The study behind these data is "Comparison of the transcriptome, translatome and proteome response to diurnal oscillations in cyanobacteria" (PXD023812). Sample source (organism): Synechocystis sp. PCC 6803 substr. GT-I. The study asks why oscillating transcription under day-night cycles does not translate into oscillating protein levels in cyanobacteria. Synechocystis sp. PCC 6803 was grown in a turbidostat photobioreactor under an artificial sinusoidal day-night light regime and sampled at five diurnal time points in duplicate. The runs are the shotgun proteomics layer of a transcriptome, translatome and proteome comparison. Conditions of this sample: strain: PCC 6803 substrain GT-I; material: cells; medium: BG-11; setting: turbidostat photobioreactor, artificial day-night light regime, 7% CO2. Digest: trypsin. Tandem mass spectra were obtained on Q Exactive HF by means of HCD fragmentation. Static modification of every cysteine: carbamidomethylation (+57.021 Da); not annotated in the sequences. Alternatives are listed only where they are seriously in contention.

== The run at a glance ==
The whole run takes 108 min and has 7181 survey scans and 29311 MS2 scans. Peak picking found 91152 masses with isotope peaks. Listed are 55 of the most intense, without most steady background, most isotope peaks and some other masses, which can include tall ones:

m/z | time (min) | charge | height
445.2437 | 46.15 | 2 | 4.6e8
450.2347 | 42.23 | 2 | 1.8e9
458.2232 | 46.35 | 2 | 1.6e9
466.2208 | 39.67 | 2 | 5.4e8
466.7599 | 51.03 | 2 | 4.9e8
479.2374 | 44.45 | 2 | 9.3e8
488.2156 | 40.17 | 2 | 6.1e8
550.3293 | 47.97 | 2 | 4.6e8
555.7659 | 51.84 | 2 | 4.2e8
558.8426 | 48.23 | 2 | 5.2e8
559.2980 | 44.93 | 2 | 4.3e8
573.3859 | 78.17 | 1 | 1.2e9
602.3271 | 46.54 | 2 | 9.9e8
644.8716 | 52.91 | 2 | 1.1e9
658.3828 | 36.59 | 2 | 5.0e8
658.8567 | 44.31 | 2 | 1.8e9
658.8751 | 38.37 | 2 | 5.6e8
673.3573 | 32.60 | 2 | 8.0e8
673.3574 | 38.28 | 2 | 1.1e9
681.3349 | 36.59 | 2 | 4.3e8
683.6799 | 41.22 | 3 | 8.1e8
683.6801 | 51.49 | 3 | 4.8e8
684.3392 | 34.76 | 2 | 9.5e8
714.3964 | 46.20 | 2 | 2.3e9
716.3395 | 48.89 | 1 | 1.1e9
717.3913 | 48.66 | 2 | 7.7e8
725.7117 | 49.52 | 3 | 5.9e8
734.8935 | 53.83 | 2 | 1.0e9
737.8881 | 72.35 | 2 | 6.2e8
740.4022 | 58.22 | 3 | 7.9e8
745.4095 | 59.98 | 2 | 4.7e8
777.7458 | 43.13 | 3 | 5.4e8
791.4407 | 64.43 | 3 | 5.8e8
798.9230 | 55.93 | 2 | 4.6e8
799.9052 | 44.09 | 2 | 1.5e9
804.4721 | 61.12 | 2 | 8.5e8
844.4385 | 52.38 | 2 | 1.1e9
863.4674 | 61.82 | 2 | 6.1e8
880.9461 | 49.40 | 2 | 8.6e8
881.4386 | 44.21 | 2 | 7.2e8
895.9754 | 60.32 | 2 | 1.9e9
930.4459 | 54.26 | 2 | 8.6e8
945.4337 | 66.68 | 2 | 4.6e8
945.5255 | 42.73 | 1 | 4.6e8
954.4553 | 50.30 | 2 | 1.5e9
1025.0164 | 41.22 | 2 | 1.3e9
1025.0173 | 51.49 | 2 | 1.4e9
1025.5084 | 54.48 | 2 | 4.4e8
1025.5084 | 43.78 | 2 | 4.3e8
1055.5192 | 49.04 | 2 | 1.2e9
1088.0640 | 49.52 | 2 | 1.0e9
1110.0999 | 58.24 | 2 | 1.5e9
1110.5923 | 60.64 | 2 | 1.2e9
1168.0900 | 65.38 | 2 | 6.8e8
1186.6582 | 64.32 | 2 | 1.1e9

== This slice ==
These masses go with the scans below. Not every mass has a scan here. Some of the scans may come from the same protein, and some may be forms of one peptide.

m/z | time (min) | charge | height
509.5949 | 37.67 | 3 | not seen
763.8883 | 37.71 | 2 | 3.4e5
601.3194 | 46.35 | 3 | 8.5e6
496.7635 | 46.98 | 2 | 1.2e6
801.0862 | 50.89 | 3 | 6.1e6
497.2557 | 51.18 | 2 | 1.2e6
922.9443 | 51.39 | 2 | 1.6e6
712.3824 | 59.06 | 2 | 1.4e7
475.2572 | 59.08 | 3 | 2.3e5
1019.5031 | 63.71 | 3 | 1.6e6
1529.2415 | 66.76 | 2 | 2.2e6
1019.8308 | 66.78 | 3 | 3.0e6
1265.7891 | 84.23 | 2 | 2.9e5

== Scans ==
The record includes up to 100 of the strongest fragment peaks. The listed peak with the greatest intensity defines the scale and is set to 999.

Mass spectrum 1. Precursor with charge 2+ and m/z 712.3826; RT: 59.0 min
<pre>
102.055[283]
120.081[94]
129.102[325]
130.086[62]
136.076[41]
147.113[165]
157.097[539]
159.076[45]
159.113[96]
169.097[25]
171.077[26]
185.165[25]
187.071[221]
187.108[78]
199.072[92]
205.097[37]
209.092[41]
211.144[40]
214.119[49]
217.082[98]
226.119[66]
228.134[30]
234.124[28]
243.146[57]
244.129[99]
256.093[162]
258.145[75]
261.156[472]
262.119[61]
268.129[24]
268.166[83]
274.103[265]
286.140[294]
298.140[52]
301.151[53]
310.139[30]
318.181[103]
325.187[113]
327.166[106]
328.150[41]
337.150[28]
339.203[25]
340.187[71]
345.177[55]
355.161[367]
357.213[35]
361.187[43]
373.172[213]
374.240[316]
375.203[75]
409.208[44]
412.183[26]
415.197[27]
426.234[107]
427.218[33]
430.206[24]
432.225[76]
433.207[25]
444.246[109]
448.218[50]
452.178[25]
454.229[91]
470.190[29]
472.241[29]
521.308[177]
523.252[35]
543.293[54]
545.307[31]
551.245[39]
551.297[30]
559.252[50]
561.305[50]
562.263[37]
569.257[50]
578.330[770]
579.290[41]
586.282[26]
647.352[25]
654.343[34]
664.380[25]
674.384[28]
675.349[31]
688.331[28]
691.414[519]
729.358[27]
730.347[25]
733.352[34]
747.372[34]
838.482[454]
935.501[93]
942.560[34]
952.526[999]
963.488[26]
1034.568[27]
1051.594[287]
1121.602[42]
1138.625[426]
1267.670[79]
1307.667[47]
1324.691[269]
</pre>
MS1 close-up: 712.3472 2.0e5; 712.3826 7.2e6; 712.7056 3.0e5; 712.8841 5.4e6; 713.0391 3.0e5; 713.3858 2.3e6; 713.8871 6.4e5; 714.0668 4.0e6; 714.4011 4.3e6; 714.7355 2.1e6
Sequence: VGESVNFLGFLNK (99%)
Protein: Slr1590 protein (slr1590, P72968)
Fragment ions: 102.055 imm(E), 120.081 imm(F), 129.102 a(2), 130.086 y(1)-NH3, 147.113 y(1), 157.097 b(2), 159.076 GE-CO internal, 159.113 SV-CO internal, 169.097 SV-H2O internal, 187.071 GE internal, 187.108 SV internal, 199.072 ES-H2O internal, 205.097 GF internal, 214.119 VN internal, 217.082 ES internal, 228.134 LN internal, 234.124 NF-CO internal, 243.146 y(2)-H2O, 244.129 y(2)-NH3, 256.093 GES-H2O internal, 258.145 a(3), 261.156 y(2), 262.119 NF internal, 268.129 b(3)-H2O, 274.103 GES internal, 286.140 b(3), 301.151 SVN internal, 318.181 FLG internal, 345.177 a(4), 355.161 b(4)-H2O, 357.213 y(3)-NH3, 361.187 VNF internal, 373.172 b(4), 374.240 y(3), 375.203 NFL internal, 432.225 NFLG internal, 444.246 a(5), 448.218 SVNF internal, 454.229 b(5)-H2O, 472.241 b(5), 521.308 y(4), 561.305 y(5)-NH3, 569.257 b(6)-NH3, 578.330 y(5), 586.282 b(6), 674.384 y(6)-NH3, 691.414 y(6), 733.352 b(7), 838.482 y(7), 935.501 y(8)-NH3, 952.526 y(8), 1034.568 y(9)-NH3, 1051.594 y(9), 1121.602 y(10)-NH3, 1138.625 y(10), 1267.670 y(11), 1307.667 y(12)-NH3, 1324.691 y(12)

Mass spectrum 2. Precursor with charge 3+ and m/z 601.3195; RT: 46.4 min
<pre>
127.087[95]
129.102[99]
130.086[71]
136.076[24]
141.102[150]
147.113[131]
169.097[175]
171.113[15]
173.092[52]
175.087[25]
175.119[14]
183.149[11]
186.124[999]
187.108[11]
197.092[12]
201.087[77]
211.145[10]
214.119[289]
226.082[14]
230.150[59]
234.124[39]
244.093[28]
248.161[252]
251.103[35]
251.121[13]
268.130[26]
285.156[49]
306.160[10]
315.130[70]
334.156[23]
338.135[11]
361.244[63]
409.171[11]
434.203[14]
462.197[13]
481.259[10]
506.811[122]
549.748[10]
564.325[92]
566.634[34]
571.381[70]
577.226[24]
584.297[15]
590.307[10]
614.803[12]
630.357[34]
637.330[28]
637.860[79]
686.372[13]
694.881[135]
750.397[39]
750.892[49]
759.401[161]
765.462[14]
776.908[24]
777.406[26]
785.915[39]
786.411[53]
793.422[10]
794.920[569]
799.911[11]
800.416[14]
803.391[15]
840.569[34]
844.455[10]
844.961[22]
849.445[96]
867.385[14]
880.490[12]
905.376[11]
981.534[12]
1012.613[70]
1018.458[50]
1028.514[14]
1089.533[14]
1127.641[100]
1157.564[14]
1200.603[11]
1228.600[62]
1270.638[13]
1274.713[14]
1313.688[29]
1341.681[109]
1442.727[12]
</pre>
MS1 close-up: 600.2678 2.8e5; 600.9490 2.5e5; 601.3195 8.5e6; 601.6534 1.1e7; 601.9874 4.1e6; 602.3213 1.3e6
Sequence: NVAENFN(+0.98)GDRLPLLTK (99%)
Protein: Uncharacterized protein sll1526 (sll1526, P74360)
Fragment ions: 129.102 y(1)-H2O, 130.086 y(1)-NH3, 147.113 y(1), 171.113 VA internal, 173.092 AE-CO internal, 183.149 LP-CO internal, 186.124 a(2), 197.092 b(2)-NH3, 201.087 AE internal, 211.145 LP internal, 214.119 b(2), 226.082 EN-H2O internal, 230.150 y(2)-H2O, 244.093 EN internal, 248.161 y(2), 268.130 b(3)-NH3, 285.156 b(3), 315.130 AEN internal, 361.244 y(3), 462.197 AENF internal, 506.811 y(9)^2+, 564.325 y(10)^2+, 571.381 y(5), 637.860 y(11)^2+, 686.372 y(12)-NH3^2+, 694.881 y(12)^2+, 750.397 y(13)-H2O^2+, 750.892 y(13)-NH3^2+, 759.401 y(13)^2+, 785.915 y(14)-H2O^2+, 786.411 y(14)-NH3^2+, 794.920 y(14)^2+, 840.569 y(7), 844.455 y(15)^2+, 1012.613 y(9), 1127.641 y(10), 1274.713 y(11)

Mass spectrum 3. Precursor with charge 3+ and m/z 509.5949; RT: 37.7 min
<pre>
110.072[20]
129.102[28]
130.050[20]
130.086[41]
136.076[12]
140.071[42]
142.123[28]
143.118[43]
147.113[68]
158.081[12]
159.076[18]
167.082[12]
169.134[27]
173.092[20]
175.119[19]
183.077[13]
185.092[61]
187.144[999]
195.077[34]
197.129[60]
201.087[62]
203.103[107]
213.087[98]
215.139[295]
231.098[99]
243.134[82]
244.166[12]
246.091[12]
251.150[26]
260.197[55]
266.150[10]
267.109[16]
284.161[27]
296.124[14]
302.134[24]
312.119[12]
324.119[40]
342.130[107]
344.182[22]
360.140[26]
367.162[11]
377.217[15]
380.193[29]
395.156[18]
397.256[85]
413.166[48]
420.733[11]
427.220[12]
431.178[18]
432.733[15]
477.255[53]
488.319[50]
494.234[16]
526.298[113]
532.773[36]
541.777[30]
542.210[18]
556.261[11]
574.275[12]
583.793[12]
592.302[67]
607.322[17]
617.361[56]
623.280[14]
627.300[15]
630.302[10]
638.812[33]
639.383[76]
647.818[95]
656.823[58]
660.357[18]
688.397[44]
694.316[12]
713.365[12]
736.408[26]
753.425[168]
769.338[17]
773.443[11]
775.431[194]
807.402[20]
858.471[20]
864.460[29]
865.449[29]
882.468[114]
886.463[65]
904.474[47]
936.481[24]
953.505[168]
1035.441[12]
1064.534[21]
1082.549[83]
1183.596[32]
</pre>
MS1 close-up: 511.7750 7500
Sequence: TLETEAENLEHLK (99%)
Protein: Uncharacterized protein sll1526 (sll1526, P74360)
Fragment ions: 110.072 imm(H), 129.102 y(1)-H2O, 130.086 y(1)-NH3, 147.113 y(1), 173.092 EA-CO internal, 183.077 EA-H2O internal, 187.144 a(2), 197.129 b(2)-H2O, 201.087 EA internal, 203.103 ET-CO internal, 213.087 ET-H2O internal, 215.139 b(2), 231.098 ET internal, 243.134 LE internal, 251.150 HL internal, 260.197 y(2), 267.109 EH internal, 302.134 TEA internal, 342.130 ETE-H2O internal, 344.182 b(3), 360.140 ETE internal, 377.217 y(6)^2+, 380.193 LEH internal, 397.256 y(3), 427.220 b(4)-H2O, 431.178 ETEA internal, 432.733 y(7)-H2O^2+, 477.255 y(8)^2+, 494.234 NLEH internal, 526.298 y(4), 532.773 y(9)-H2O^2+, 541.777 y(9)^2+, 556.261 b(5)-H2O, 574.275 b(5), 583.793 y(10)-NH3^2+, 592.302 y(10)^2+, 627.300 b(6)-H2O, 639.383 y(5), 647.818 y(11)-H2O^2+, 656.823 y(11)^2+, 713.365 y(12)^2+, 753.425 y(6), 864.460 y(7)-H2O, 865.449 y(7)-NH3, 882.468 y(7), 936.481 y(8)-NH3, 953.505 y(8), 1064.534 y(9)-H2O, 1082.549 y(9), 1183.596 y(10)

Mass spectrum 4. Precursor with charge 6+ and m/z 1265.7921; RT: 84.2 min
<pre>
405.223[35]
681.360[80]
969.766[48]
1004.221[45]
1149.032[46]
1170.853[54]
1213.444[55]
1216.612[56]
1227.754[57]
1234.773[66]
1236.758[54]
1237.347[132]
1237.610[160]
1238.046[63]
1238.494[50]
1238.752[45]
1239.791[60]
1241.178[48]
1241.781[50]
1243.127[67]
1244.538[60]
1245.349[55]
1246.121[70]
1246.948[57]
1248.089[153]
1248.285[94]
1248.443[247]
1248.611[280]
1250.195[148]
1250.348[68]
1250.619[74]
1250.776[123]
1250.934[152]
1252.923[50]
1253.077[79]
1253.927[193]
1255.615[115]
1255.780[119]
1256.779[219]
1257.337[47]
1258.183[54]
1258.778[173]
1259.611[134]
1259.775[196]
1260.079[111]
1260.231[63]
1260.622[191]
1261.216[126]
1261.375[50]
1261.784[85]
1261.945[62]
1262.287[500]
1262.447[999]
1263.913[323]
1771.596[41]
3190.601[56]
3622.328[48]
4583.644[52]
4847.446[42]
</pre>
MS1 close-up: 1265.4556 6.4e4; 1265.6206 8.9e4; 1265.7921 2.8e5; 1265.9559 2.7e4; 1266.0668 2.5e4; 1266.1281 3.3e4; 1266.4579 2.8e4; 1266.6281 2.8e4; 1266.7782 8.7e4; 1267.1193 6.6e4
Sequence: none found

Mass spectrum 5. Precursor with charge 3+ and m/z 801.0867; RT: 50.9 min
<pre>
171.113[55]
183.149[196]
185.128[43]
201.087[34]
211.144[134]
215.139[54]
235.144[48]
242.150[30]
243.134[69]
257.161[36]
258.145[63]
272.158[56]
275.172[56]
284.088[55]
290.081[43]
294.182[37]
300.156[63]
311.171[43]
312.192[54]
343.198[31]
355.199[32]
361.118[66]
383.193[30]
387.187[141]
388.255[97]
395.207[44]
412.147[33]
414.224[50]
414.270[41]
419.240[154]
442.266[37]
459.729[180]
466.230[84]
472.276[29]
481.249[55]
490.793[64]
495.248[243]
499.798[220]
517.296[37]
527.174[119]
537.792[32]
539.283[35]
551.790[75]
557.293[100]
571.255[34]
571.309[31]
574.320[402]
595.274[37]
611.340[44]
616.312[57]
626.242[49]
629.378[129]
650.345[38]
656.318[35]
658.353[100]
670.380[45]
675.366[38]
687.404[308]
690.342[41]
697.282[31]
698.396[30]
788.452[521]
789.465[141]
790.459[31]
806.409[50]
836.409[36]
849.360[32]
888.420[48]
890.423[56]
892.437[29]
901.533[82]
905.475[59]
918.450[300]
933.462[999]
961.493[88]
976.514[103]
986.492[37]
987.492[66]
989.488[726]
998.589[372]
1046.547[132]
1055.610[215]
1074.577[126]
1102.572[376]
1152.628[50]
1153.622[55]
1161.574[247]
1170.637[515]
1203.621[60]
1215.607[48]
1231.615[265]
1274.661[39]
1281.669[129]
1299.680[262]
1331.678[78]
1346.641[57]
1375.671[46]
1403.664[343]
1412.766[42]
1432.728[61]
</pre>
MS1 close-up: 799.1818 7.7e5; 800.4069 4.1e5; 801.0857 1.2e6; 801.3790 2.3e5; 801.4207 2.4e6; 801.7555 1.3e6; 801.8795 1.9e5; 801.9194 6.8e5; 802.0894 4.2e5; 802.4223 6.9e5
Sequence: VYRPICEALEN(+0.98)GPLTLGELQK (99%)
Protein: Uncharacterized protein sll1526 (sll1526, P74360)
Fragment ions: 171.113 LG internal, 183.149 PI-CO internal, 185.128 AL internal, 201.087 EA internal, 211.144 PI internal, 215.139 LT internal, 235.144 a(2), 242.150 LQ internal, 243.134 LE internal, 257.161 y(2)-H2O, 258.145 y(2)-NH3, 272.158 TLG internal, 275.172 y(2), 290.081 CE internal, 294.182 PLT-H2O internal, 300.156 LGE internal, 312.192 PLT internal, 361.118 CEA internal, 383.193 N(+0.98)GPL internal, 388.255 y(3), 395.207 b(6)^2+, 419.240 b(3), 442.266 y(8)-H2O^2+, 459.729 b(7)^2+, 490.793 y(9)-H2O^2+, 495.248 b(8)^2+, 499.798 y(9)^2+, 517.296 y(4), 551.790 b(9)^2+, 557.293 y(5)-NH3, 571.255 PICEA internal, 574.320 y(5), 611.340 PLTLGE internal, 616.312 b(10)^2+, 629.378 b(5), 650.345 y(12)^2+, 670.380 y(6)-NH3, 687.404 y(6), 788.452 y(7), 901.533 y(8), 918.450 b(7), 961.493 a(8), 989.488 b(8), 998.589 y(9), 1055.610 y(10), 1074.577 a(9), 1102.572 b(9), 1152.628 y(11)-H2O, 1153.622 y(11)-H2O M+1, 1170.637 y(11), 1203.621 a(10), 1231.615 b(10), 1281.669 y(12)-H2O, 1299.680 y(12), 1346.641 b(11), 1375.671 a(12), 1403.664 b(12), 1412.766 y(13)

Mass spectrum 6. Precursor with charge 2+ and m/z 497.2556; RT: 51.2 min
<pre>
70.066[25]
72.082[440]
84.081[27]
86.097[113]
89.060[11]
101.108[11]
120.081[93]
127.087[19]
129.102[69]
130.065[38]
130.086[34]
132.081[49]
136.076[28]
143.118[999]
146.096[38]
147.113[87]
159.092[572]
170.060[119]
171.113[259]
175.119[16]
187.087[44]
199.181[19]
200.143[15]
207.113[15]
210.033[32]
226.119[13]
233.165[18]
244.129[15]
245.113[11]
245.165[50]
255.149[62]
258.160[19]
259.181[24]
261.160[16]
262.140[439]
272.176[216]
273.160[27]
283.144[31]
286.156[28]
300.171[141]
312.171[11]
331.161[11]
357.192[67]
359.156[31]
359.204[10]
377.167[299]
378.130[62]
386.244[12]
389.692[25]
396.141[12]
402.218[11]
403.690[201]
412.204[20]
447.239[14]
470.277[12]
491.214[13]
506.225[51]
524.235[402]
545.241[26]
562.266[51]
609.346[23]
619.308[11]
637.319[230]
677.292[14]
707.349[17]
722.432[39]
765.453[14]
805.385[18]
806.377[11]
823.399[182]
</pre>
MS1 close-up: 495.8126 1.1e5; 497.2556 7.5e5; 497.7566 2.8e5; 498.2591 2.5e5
Sequence: AVWLFN(+0.98)DK (99%)
Protein: Slr1590 protein (slr1590, P72968)
Fragment ions: 72.082 imm(V), 84.081 imm(K-NH3), 86.097 imm(L/I), 101.108 imm(K), 120.081 imm(F), 129.102 y(1)-H2O, 130.086 y(1)-NH3, 143.118 a(2), 147.113 y(1), 159.092 imm(W), 171.113 b(2), 233.165 LF-CO internal, 244.129 y(2)-H2O, 245.113 y(2)-NH3, 258.160 VW-CO internal, 261.160 LF internal, 262.140 y(2), 272.176 WL-CO internal, 286.156 VW internal, 300.171 WL internal, 357.192 b(3), 359.156 y(3)-H2O, 377.167 y(3), 378.130 FN(+0.98)D internal, 403.690 y(6)-NH3^2+, 412.204 y(6)^2+, 447.239 WLF internal, 470.277 b(4), 491.214 LFN(+0.98)D internal, 506.225 y(4)-H2O, 524.235 y(4), 562.266 WLFN(+0.98) internal, 619.308 y(5)-H2O, 637.319 y(5), 805.385 y(6)-H2O, 806.377 y(6)-NH3, 823.399 y(6)

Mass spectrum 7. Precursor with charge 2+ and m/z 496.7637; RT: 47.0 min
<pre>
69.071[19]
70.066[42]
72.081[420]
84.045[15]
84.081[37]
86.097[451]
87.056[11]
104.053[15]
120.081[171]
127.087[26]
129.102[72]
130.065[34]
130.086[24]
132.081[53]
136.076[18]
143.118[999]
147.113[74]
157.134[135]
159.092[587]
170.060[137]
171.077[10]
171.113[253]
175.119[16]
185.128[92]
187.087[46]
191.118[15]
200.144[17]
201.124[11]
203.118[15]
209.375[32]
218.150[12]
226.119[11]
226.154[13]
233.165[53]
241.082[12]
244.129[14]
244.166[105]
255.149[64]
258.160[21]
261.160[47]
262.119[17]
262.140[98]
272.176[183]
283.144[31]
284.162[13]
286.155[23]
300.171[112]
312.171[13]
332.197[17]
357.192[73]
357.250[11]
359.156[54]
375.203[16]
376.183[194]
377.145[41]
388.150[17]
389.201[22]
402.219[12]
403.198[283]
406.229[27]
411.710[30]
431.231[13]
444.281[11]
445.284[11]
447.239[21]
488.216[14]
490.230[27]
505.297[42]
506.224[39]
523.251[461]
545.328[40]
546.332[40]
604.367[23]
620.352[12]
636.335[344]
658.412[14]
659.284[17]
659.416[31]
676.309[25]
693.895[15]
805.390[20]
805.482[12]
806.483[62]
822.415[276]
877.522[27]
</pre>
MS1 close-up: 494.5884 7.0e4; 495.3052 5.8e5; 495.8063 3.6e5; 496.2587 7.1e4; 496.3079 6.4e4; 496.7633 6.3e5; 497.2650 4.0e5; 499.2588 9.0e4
Compared with scan 6, this peptide measures about 0.98 Da lighter. Shared peaks include scan 6's b(2), b(3), y(1) and y(2). Moved by the same mass, divided by the ion's charge: that scan's y(3) to 376.183, y(4) to 523.251, y(5) to 636.335, y(6) to 822.415, y(6)^2+ to 411.710.
Sequence: AVWLFNDK (99%)
Protein: Slr1590 protein (slr1590, P72968)
Fragment ions: 72.081 imm(V), 84.081 imm(K-NH3), 86.097 imm(L/I), 87.056 imm(N), 120.081 imm(F), 129.102 y(1)-H2O, 130.086 y(1)-NH3, 143.118 a(2), 147.113 y(1), 159.092 imm(W), 171.113 b(2), 233.165 LF-CO internal, 244.129 y(2)-H2O, 258.160 VW-CO internal, 261.160 LF internal, 262.119 FN internal, 262.140 y(2), 272.176 WL-CO internal, 286.155 VW internal, 300.171 WL internal, 357.192 b(3), 359.156 y(3)-NH3, 375.203 LFN internal, 376.183 y(3), 377.145 FND internal, 403.198 y(6)-NH3^2+, 411.710 y(6)^2+, 447.239 WLF internal, 490.230 LFND internal, 506.224 y(4)-NH3, 523.251 y(4), 636.335 y(5), 805.390 y(6)-NH3, 822.415 y(6)

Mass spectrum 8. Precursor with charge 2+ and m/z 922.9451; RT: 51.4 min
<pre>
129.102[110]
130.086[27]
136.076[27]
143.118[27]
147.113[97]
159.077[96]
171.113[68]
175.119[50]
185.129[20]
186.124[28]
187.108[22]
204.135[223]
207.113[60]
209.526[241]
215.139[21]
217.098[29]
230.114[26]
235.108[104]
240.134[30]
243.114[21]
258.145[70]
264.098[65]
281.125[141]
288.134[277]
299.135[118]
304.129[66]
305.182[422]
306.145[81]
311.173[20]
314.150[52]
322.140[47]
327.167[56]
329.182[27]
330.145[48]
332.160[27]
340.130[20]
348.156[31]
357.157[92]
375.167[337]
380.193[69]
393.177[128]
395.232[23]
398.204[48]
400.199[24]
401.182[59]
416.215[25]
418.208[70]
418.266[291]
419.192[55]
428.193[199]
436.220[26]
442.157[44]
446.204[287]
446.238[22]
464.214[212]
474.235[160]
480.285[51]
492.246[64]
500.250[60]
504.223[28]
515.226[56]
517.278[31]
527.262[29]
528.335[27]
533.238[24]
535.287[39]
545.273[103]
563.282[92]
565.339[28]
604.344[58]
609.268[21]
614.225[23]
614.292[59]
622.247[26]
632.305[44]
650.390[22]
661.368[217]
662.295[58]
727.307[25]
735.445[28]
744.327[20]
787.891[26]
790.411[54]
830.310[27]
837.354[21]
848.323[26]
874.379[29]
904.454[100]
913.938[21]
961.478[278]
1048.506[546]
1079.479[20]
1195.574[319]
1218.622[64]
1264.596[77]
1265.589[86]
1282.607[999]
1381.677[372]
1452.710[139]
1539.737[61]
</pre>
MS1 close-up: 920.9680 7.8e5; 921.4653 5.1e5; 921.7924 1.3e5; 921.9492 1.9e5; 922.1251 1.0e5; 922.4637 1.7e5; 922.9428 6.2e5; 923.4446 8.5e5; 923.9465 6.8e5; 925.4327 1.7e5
Sequence: ASFSAVSFSGNEGWITGK (99%)
Protein: Photosystem II assembly lipoprotein Ycf48 (ycf48, P73069)
Fragment ions: 129.102 y(1)-H2O, 130.086 y(1)-NH3, 143.118 AV-CO internal, 147.113 y(1), 159.077 b(2), 171.113 AV internal, 186.124 y(2)-H2O, 187.108 y(2)-NH3, 204.135 y(2), 207.113 SF-CO internal, 215.139 IT internal, 217.098 SF-H2O internal, 235.108 SF internal, 240.134 SAV-H2O internal, 258.145 SAV internal, 288.134 b(3)-H2O, 304.129 SFS-H2O internal, 305.182 y(3), 306.145 b(3), 322.140 SFS internal, 375.167 b(4)-H2O, 393.177 b(4), 418.266 y(4), 436.220 a(5), 446.204 b(5)-H2O, 464.214 b(5), 535.287 a(6), 545.273 b(6)-H2O, 563.282 b(6), 604.344 y(5), 632.305 b(7)-H2O, 661.368 y(6), 790.411 y(7), 904.454 y(8), 913.938 p-H2O^2+, 961.478 y(9), 1048.506 y(10), 1195.574 y(11), 1264.596 y(12)-H2O, 1265.589 y(12)-NH3, 1282.607 y(12), 1381.677 y(13), 1452.710 y(14), 1539.737 y(15)

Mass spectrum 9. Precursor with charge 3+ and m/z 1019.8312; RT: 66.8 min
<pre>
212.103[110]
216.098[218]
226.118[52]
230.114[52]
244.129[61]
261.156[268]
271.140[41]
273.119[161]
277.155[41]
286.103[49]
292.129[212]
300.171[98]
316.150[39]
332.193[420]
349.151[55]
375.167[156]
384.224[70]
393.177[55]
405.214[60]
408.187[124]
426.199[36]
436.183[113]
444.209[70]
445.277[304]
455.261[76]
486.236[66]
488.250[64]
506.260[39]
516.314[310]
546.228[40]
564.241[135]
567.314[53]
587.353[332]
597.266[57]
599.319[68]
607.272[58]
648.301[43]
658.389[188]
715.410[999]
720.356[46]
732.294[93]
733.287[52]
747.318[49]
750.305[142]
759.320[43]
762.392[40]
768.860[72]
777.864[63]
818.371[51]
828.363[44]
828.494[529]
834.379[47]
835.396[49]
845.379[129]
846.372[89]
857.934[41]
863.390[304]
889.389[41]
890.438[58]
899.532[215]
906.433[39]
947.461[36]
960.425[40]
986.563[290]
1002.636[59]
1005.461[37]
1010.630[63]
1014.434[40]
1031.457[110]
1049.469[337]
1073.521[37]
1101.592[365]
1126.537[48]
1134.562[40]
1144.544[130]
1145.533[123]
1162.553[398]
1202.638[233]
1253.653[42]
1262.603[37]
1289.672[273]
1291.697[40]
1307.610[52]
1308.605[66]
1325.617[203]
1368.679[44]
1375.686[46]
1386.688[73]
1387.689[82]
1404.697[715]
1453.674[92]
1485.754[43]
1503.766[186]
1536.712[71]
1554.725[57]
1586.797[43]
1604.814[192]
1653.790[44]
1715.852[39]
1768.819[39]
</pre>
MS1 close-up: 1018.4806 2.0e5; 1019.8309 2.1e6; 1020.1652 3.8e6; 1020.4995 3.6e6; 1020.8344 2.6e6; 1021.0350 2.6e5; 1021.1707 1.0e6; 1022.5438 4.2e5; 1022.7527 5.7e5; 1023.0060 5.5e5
Sequence: SQGYQN(+0.98)ALWLYQTVDSTDSALGAAALANK (95%)
Protein: Slr1590 protein (slr1590, P72968)
Fragment ions: 212.103 QT-H2O internal, 216.098 b(2), 230.114 QT internal, 244.129 y(2)-NH3, 261.156 y(2), 271.140 GAAA internal, 273.119 b(3), 277.155 LY internal, 292.129 YQ internal, 300.171 LW internal, 316.150 TVD internal, 332.193 y(3), 349.151 QGY internal, 375.167 YQT-H2O internal, 393.177 YQT internal, 405.214 LYQ internal, 408.187 a(4), 436.183 b(4), 444.209 QTVD internal, 445.277 y(4), 486.236 N(+0.98)ALW internal, 506.260 LYQT internal, 516.314 y(5), 546.228 b(5)-H2O, 564.241 b(5), 587.353 y(6), 658.389 y(7), 715.410 y(8), 732.294 b(7)-H2O, 750.305 b(7), 828.494 y(9), 835.396 a(8), 845.379 b(8)-H2O, 857.934 y(18)-H2O^2+, 863.390 b(8), 899.532 y(10), 986.563 y(11), 1031.457 b(9)-H2O, 1049.469 b(9), 1101.592 y(12), 1134.562 a(10), 1144.544 b(10)-H2O, 1145.533 b(10)-NH3, 1162.553 b(10), 1202.638 y(13), 1289.672 y(14), 1307.610 b(11)-H2O, 1308.605 b(11)-H2O M+1, 1325.617 b(11), 1386.688 y(15)-H2O, 1387.689 y(15)-H2O M+1, 1404.697 y(15), 1453.674 b(12), 1503.766 y(16), 1536.712 b(13)-H2O, 1554.725 b(13), 1586.797 y(17)-H2O, 1604.814 y(17), 1653.790 b(14), 1715.852 y(18)-NH3, 1768.819 b(15)

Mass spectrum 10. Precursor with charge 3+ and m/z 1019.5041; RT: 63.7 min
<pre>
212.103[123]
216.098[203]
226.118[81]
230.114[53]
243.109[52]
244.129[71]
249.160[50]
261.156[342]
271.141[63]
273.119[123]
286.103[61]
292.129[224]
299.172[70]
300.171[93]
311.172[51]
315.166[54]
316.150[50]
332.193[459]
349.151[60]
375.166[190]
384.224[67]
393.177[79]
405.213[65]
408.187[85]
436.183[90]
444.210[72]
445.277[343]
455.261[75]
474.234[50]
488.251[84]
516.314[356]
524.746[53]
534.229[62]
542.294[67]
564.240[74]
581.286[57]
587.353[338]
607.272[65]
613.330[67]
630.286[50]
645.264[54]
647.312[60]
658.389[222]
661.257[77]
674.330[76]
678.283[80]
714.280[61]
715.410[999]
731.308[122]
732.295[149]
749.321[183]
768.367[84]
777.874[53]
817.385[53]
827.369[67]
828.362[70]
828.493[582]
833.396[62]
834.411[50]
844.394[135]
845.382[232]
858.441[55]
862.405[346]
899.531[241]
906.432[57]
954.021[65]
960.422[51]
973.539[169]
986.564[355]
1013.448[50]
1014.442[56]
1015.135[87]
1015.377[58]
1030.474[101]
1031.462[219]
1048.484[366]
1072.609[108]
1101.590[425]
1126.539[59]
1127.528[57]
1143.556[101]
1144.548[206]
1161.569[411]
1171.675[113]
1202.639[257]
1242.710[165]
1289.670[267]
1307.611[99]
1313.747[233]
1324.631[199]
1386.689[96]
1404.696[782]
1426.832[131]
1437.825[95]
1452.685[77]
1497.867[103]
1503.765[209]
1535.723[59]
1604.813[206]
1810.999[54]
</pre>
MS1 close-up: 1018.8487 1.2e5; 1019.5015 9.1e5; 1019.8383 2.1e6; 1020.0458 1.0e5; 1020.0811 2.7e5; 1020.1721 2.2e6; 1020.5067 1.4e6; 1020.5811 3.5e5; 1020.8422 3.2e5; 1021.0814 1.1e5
Against scan 9, the neutral mass is about 0.98 Da lighter. The peaks in common include scan 9's y(10), y(11), y(12), y(13), y(14), y(15), y(16) and y(17). Moved by the same mass: scan 9's b(7) to 749.321, b(8) to 862.405, b(9) to 1048.484, b(10) to 1161.569, b(11) to 1324.631.
Sequence: SQGYQNALWLYQTVDSTDSALGAAALANK (99%)
Protein: Slr1590 protein (slr1590, P72968)
Fragment ions: 212.103 QT-H2O internal, 216.098 b(2), 230.114 QT internal, 243.109 QN internal, 244.129 y(2)-NH3, 261.156 y(2), 271.141 GAAA internal, 273.119 b(3), 292.129 YQ internal, 299.172 NAL internal, 300.171 LW internal, 315.166 y(3)-NH3, 316.150 TVD internal, 332.193 y(3), 349.151 QGY internal, 375.166 YQT-H2O internal, 393.177 YQT internal, 405.213 LYQ internal, 408.187 a(4), 436.183 b(4), 444.210 QTVD internal, 445.277 y(4), 516.314 y(5), 542.294 y(12)-H2O^2+, 564.240 b(5), 587.353 y(6), 658.389 y(7), 661.257 b(6)-NH3, 678.283 b(6), 715.410 y(8), 731.308 b(7)-H2O, 732.295 b(7)-NH3, 749.321 b(7), 828.493 y(9), 834.411 a(8), 844.394 b(8)-H2O, 845.382 b(8)-NH3, 862.405 b(8), 899.531 y(10), 986.564 y(11), 1030.474 b(9)-H2O, 1031.462 b(9)-NH3, 1048.484 b(9), 1101.590 y(12), 1143.556 b(10)-H2O, 1144.548 b(10)-NH3, 1161.569 b(10), 1202.639 y(13), 1289.670 y(14), 1307.611 b(11)-NH3, 1324.631 b(11), 1386.689 y(15)-H2O, 1404.696 y(15), 1452.685 b(12), 1503.765 y(16), 1535.723 b(13)-H2O, 1604.813 y(17)

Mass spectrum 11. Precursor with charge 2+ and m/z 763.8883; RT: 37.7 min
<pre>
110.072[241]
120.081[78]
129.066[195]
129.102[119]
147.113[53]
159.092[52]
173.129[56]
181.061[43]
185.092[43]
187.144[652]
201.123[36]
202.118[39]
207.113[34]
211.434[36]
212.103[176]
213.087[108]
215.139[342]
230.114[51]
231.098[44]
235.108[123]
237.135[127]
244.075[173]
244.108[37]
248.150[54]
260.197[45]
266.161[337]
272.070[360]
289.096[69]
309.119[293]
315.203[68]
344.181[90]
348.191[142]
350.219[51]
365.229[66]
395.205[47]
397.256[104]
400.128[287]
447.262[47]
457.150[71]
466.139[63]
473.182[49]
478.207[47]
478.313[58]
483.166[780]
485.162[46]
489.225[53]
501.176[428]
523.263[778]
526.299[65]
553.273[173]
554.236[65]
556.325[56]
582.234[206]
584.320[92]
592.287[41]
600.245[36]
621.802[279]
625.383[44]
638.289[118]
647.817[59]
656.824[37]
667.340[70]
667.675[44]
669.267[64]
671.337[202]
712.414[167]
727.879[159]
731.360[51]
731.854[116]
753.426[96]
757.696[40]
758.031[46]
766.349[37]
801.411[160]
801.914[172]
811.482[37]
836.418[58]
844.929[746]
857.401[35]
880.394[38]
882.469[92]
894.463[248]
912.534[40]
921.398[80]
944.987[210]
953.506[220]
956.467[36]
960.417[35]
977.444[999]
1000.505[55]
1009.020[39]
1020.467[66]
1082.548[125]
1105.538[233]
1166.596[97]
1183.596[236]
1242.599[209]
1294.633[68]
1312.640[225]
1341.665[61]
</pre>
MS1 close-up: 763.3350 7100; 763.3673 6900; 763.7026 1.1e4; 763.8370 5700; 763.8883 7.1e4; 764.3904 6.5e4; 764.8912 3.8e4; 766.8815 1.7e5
Same neutral mass as scan 3, in a different charge state and at about the same time. Recurring here: scan 3's y(3), y(4), y(6), y(7), y(8), y(9), y(10) and y(11)^2+.
Sequence: TLETEAENLEHLK (99%)
Protein: Uncharacterized protein sll1526 (sll1526, P74360)
Fragment ions: 110.072 imm(H), 129.102 y(1)-H2O, 147.113 y(1), 187.144 a(2), 215.139 b(2), 260.197 y(2), 344.181 b(3), 397.256 y(3), 526.299 y(4), 647.817 y(11)-H2O^2+, 656.824 y(11)^2+, 753.426 y(6), 882.469 y(7), 953.506 y(8), 1082.548 y(9), 1183.596 y(10), 1294.633 y(11)-H2O, 1312.640 y(11)

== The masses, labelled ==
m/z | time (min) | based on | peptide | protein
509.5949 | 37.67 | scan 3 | TLETEAENLEHLK | sll1526
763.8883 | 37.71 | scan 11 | TLETEAENLEHLK | sll1526
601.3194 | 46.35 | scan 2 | NVAENFN(+0.98)GDRLPLLTK | sll1526
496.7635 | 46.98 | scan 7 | AVWLFNDK | Slr1590 protein (P72968)
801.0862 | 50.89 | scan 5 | VYRPICEALEN(+0.98)GPLTLGELQK | sll1526
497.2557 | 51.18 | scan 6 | AVWLFN(+0.98)DK | Slr1590 protein (P72968)
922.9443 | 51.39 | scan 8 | ASFSAVSFSGNEGWITGK | ycf48
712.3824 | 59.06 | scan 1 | VGESVNFLGFLNK | Slr1590 protein (P72968)
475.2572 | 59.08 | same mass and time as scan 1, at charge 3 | VGESVNFLGFLNK | Slr1590 protein (P72968)
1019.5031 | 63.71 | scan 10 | SQGYQNALWLYQTVDSTDSALGAAALANK | Slr1590 protein (P72968)
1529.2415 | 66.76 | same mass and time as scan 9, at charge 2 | SQGYQN(+0.98)ALWLYQTVDSTDSALGAAALANK | Slr1590 protein (P72968)
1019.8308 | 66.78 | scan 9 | SQGYQN(+0.98)ALWLYQTVDSTDSALGAAALANK | Slr1590 protein (P72968)
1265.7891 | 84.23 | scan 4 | unlabelled | -

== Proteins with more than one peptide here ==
- Scans 1, 6, 7, 9 and 10: 3 peptides of Slr1590 protein (slr1590, P72968). These scans cover residues 62-111 of its 295 residues.
- Scans 2, 3, 5 and 11: 3 peptides of Uncharacterized protein sll1526 (sll1526, P74360). These scans cover residues 344-364 and 474-502 of its 506 residues.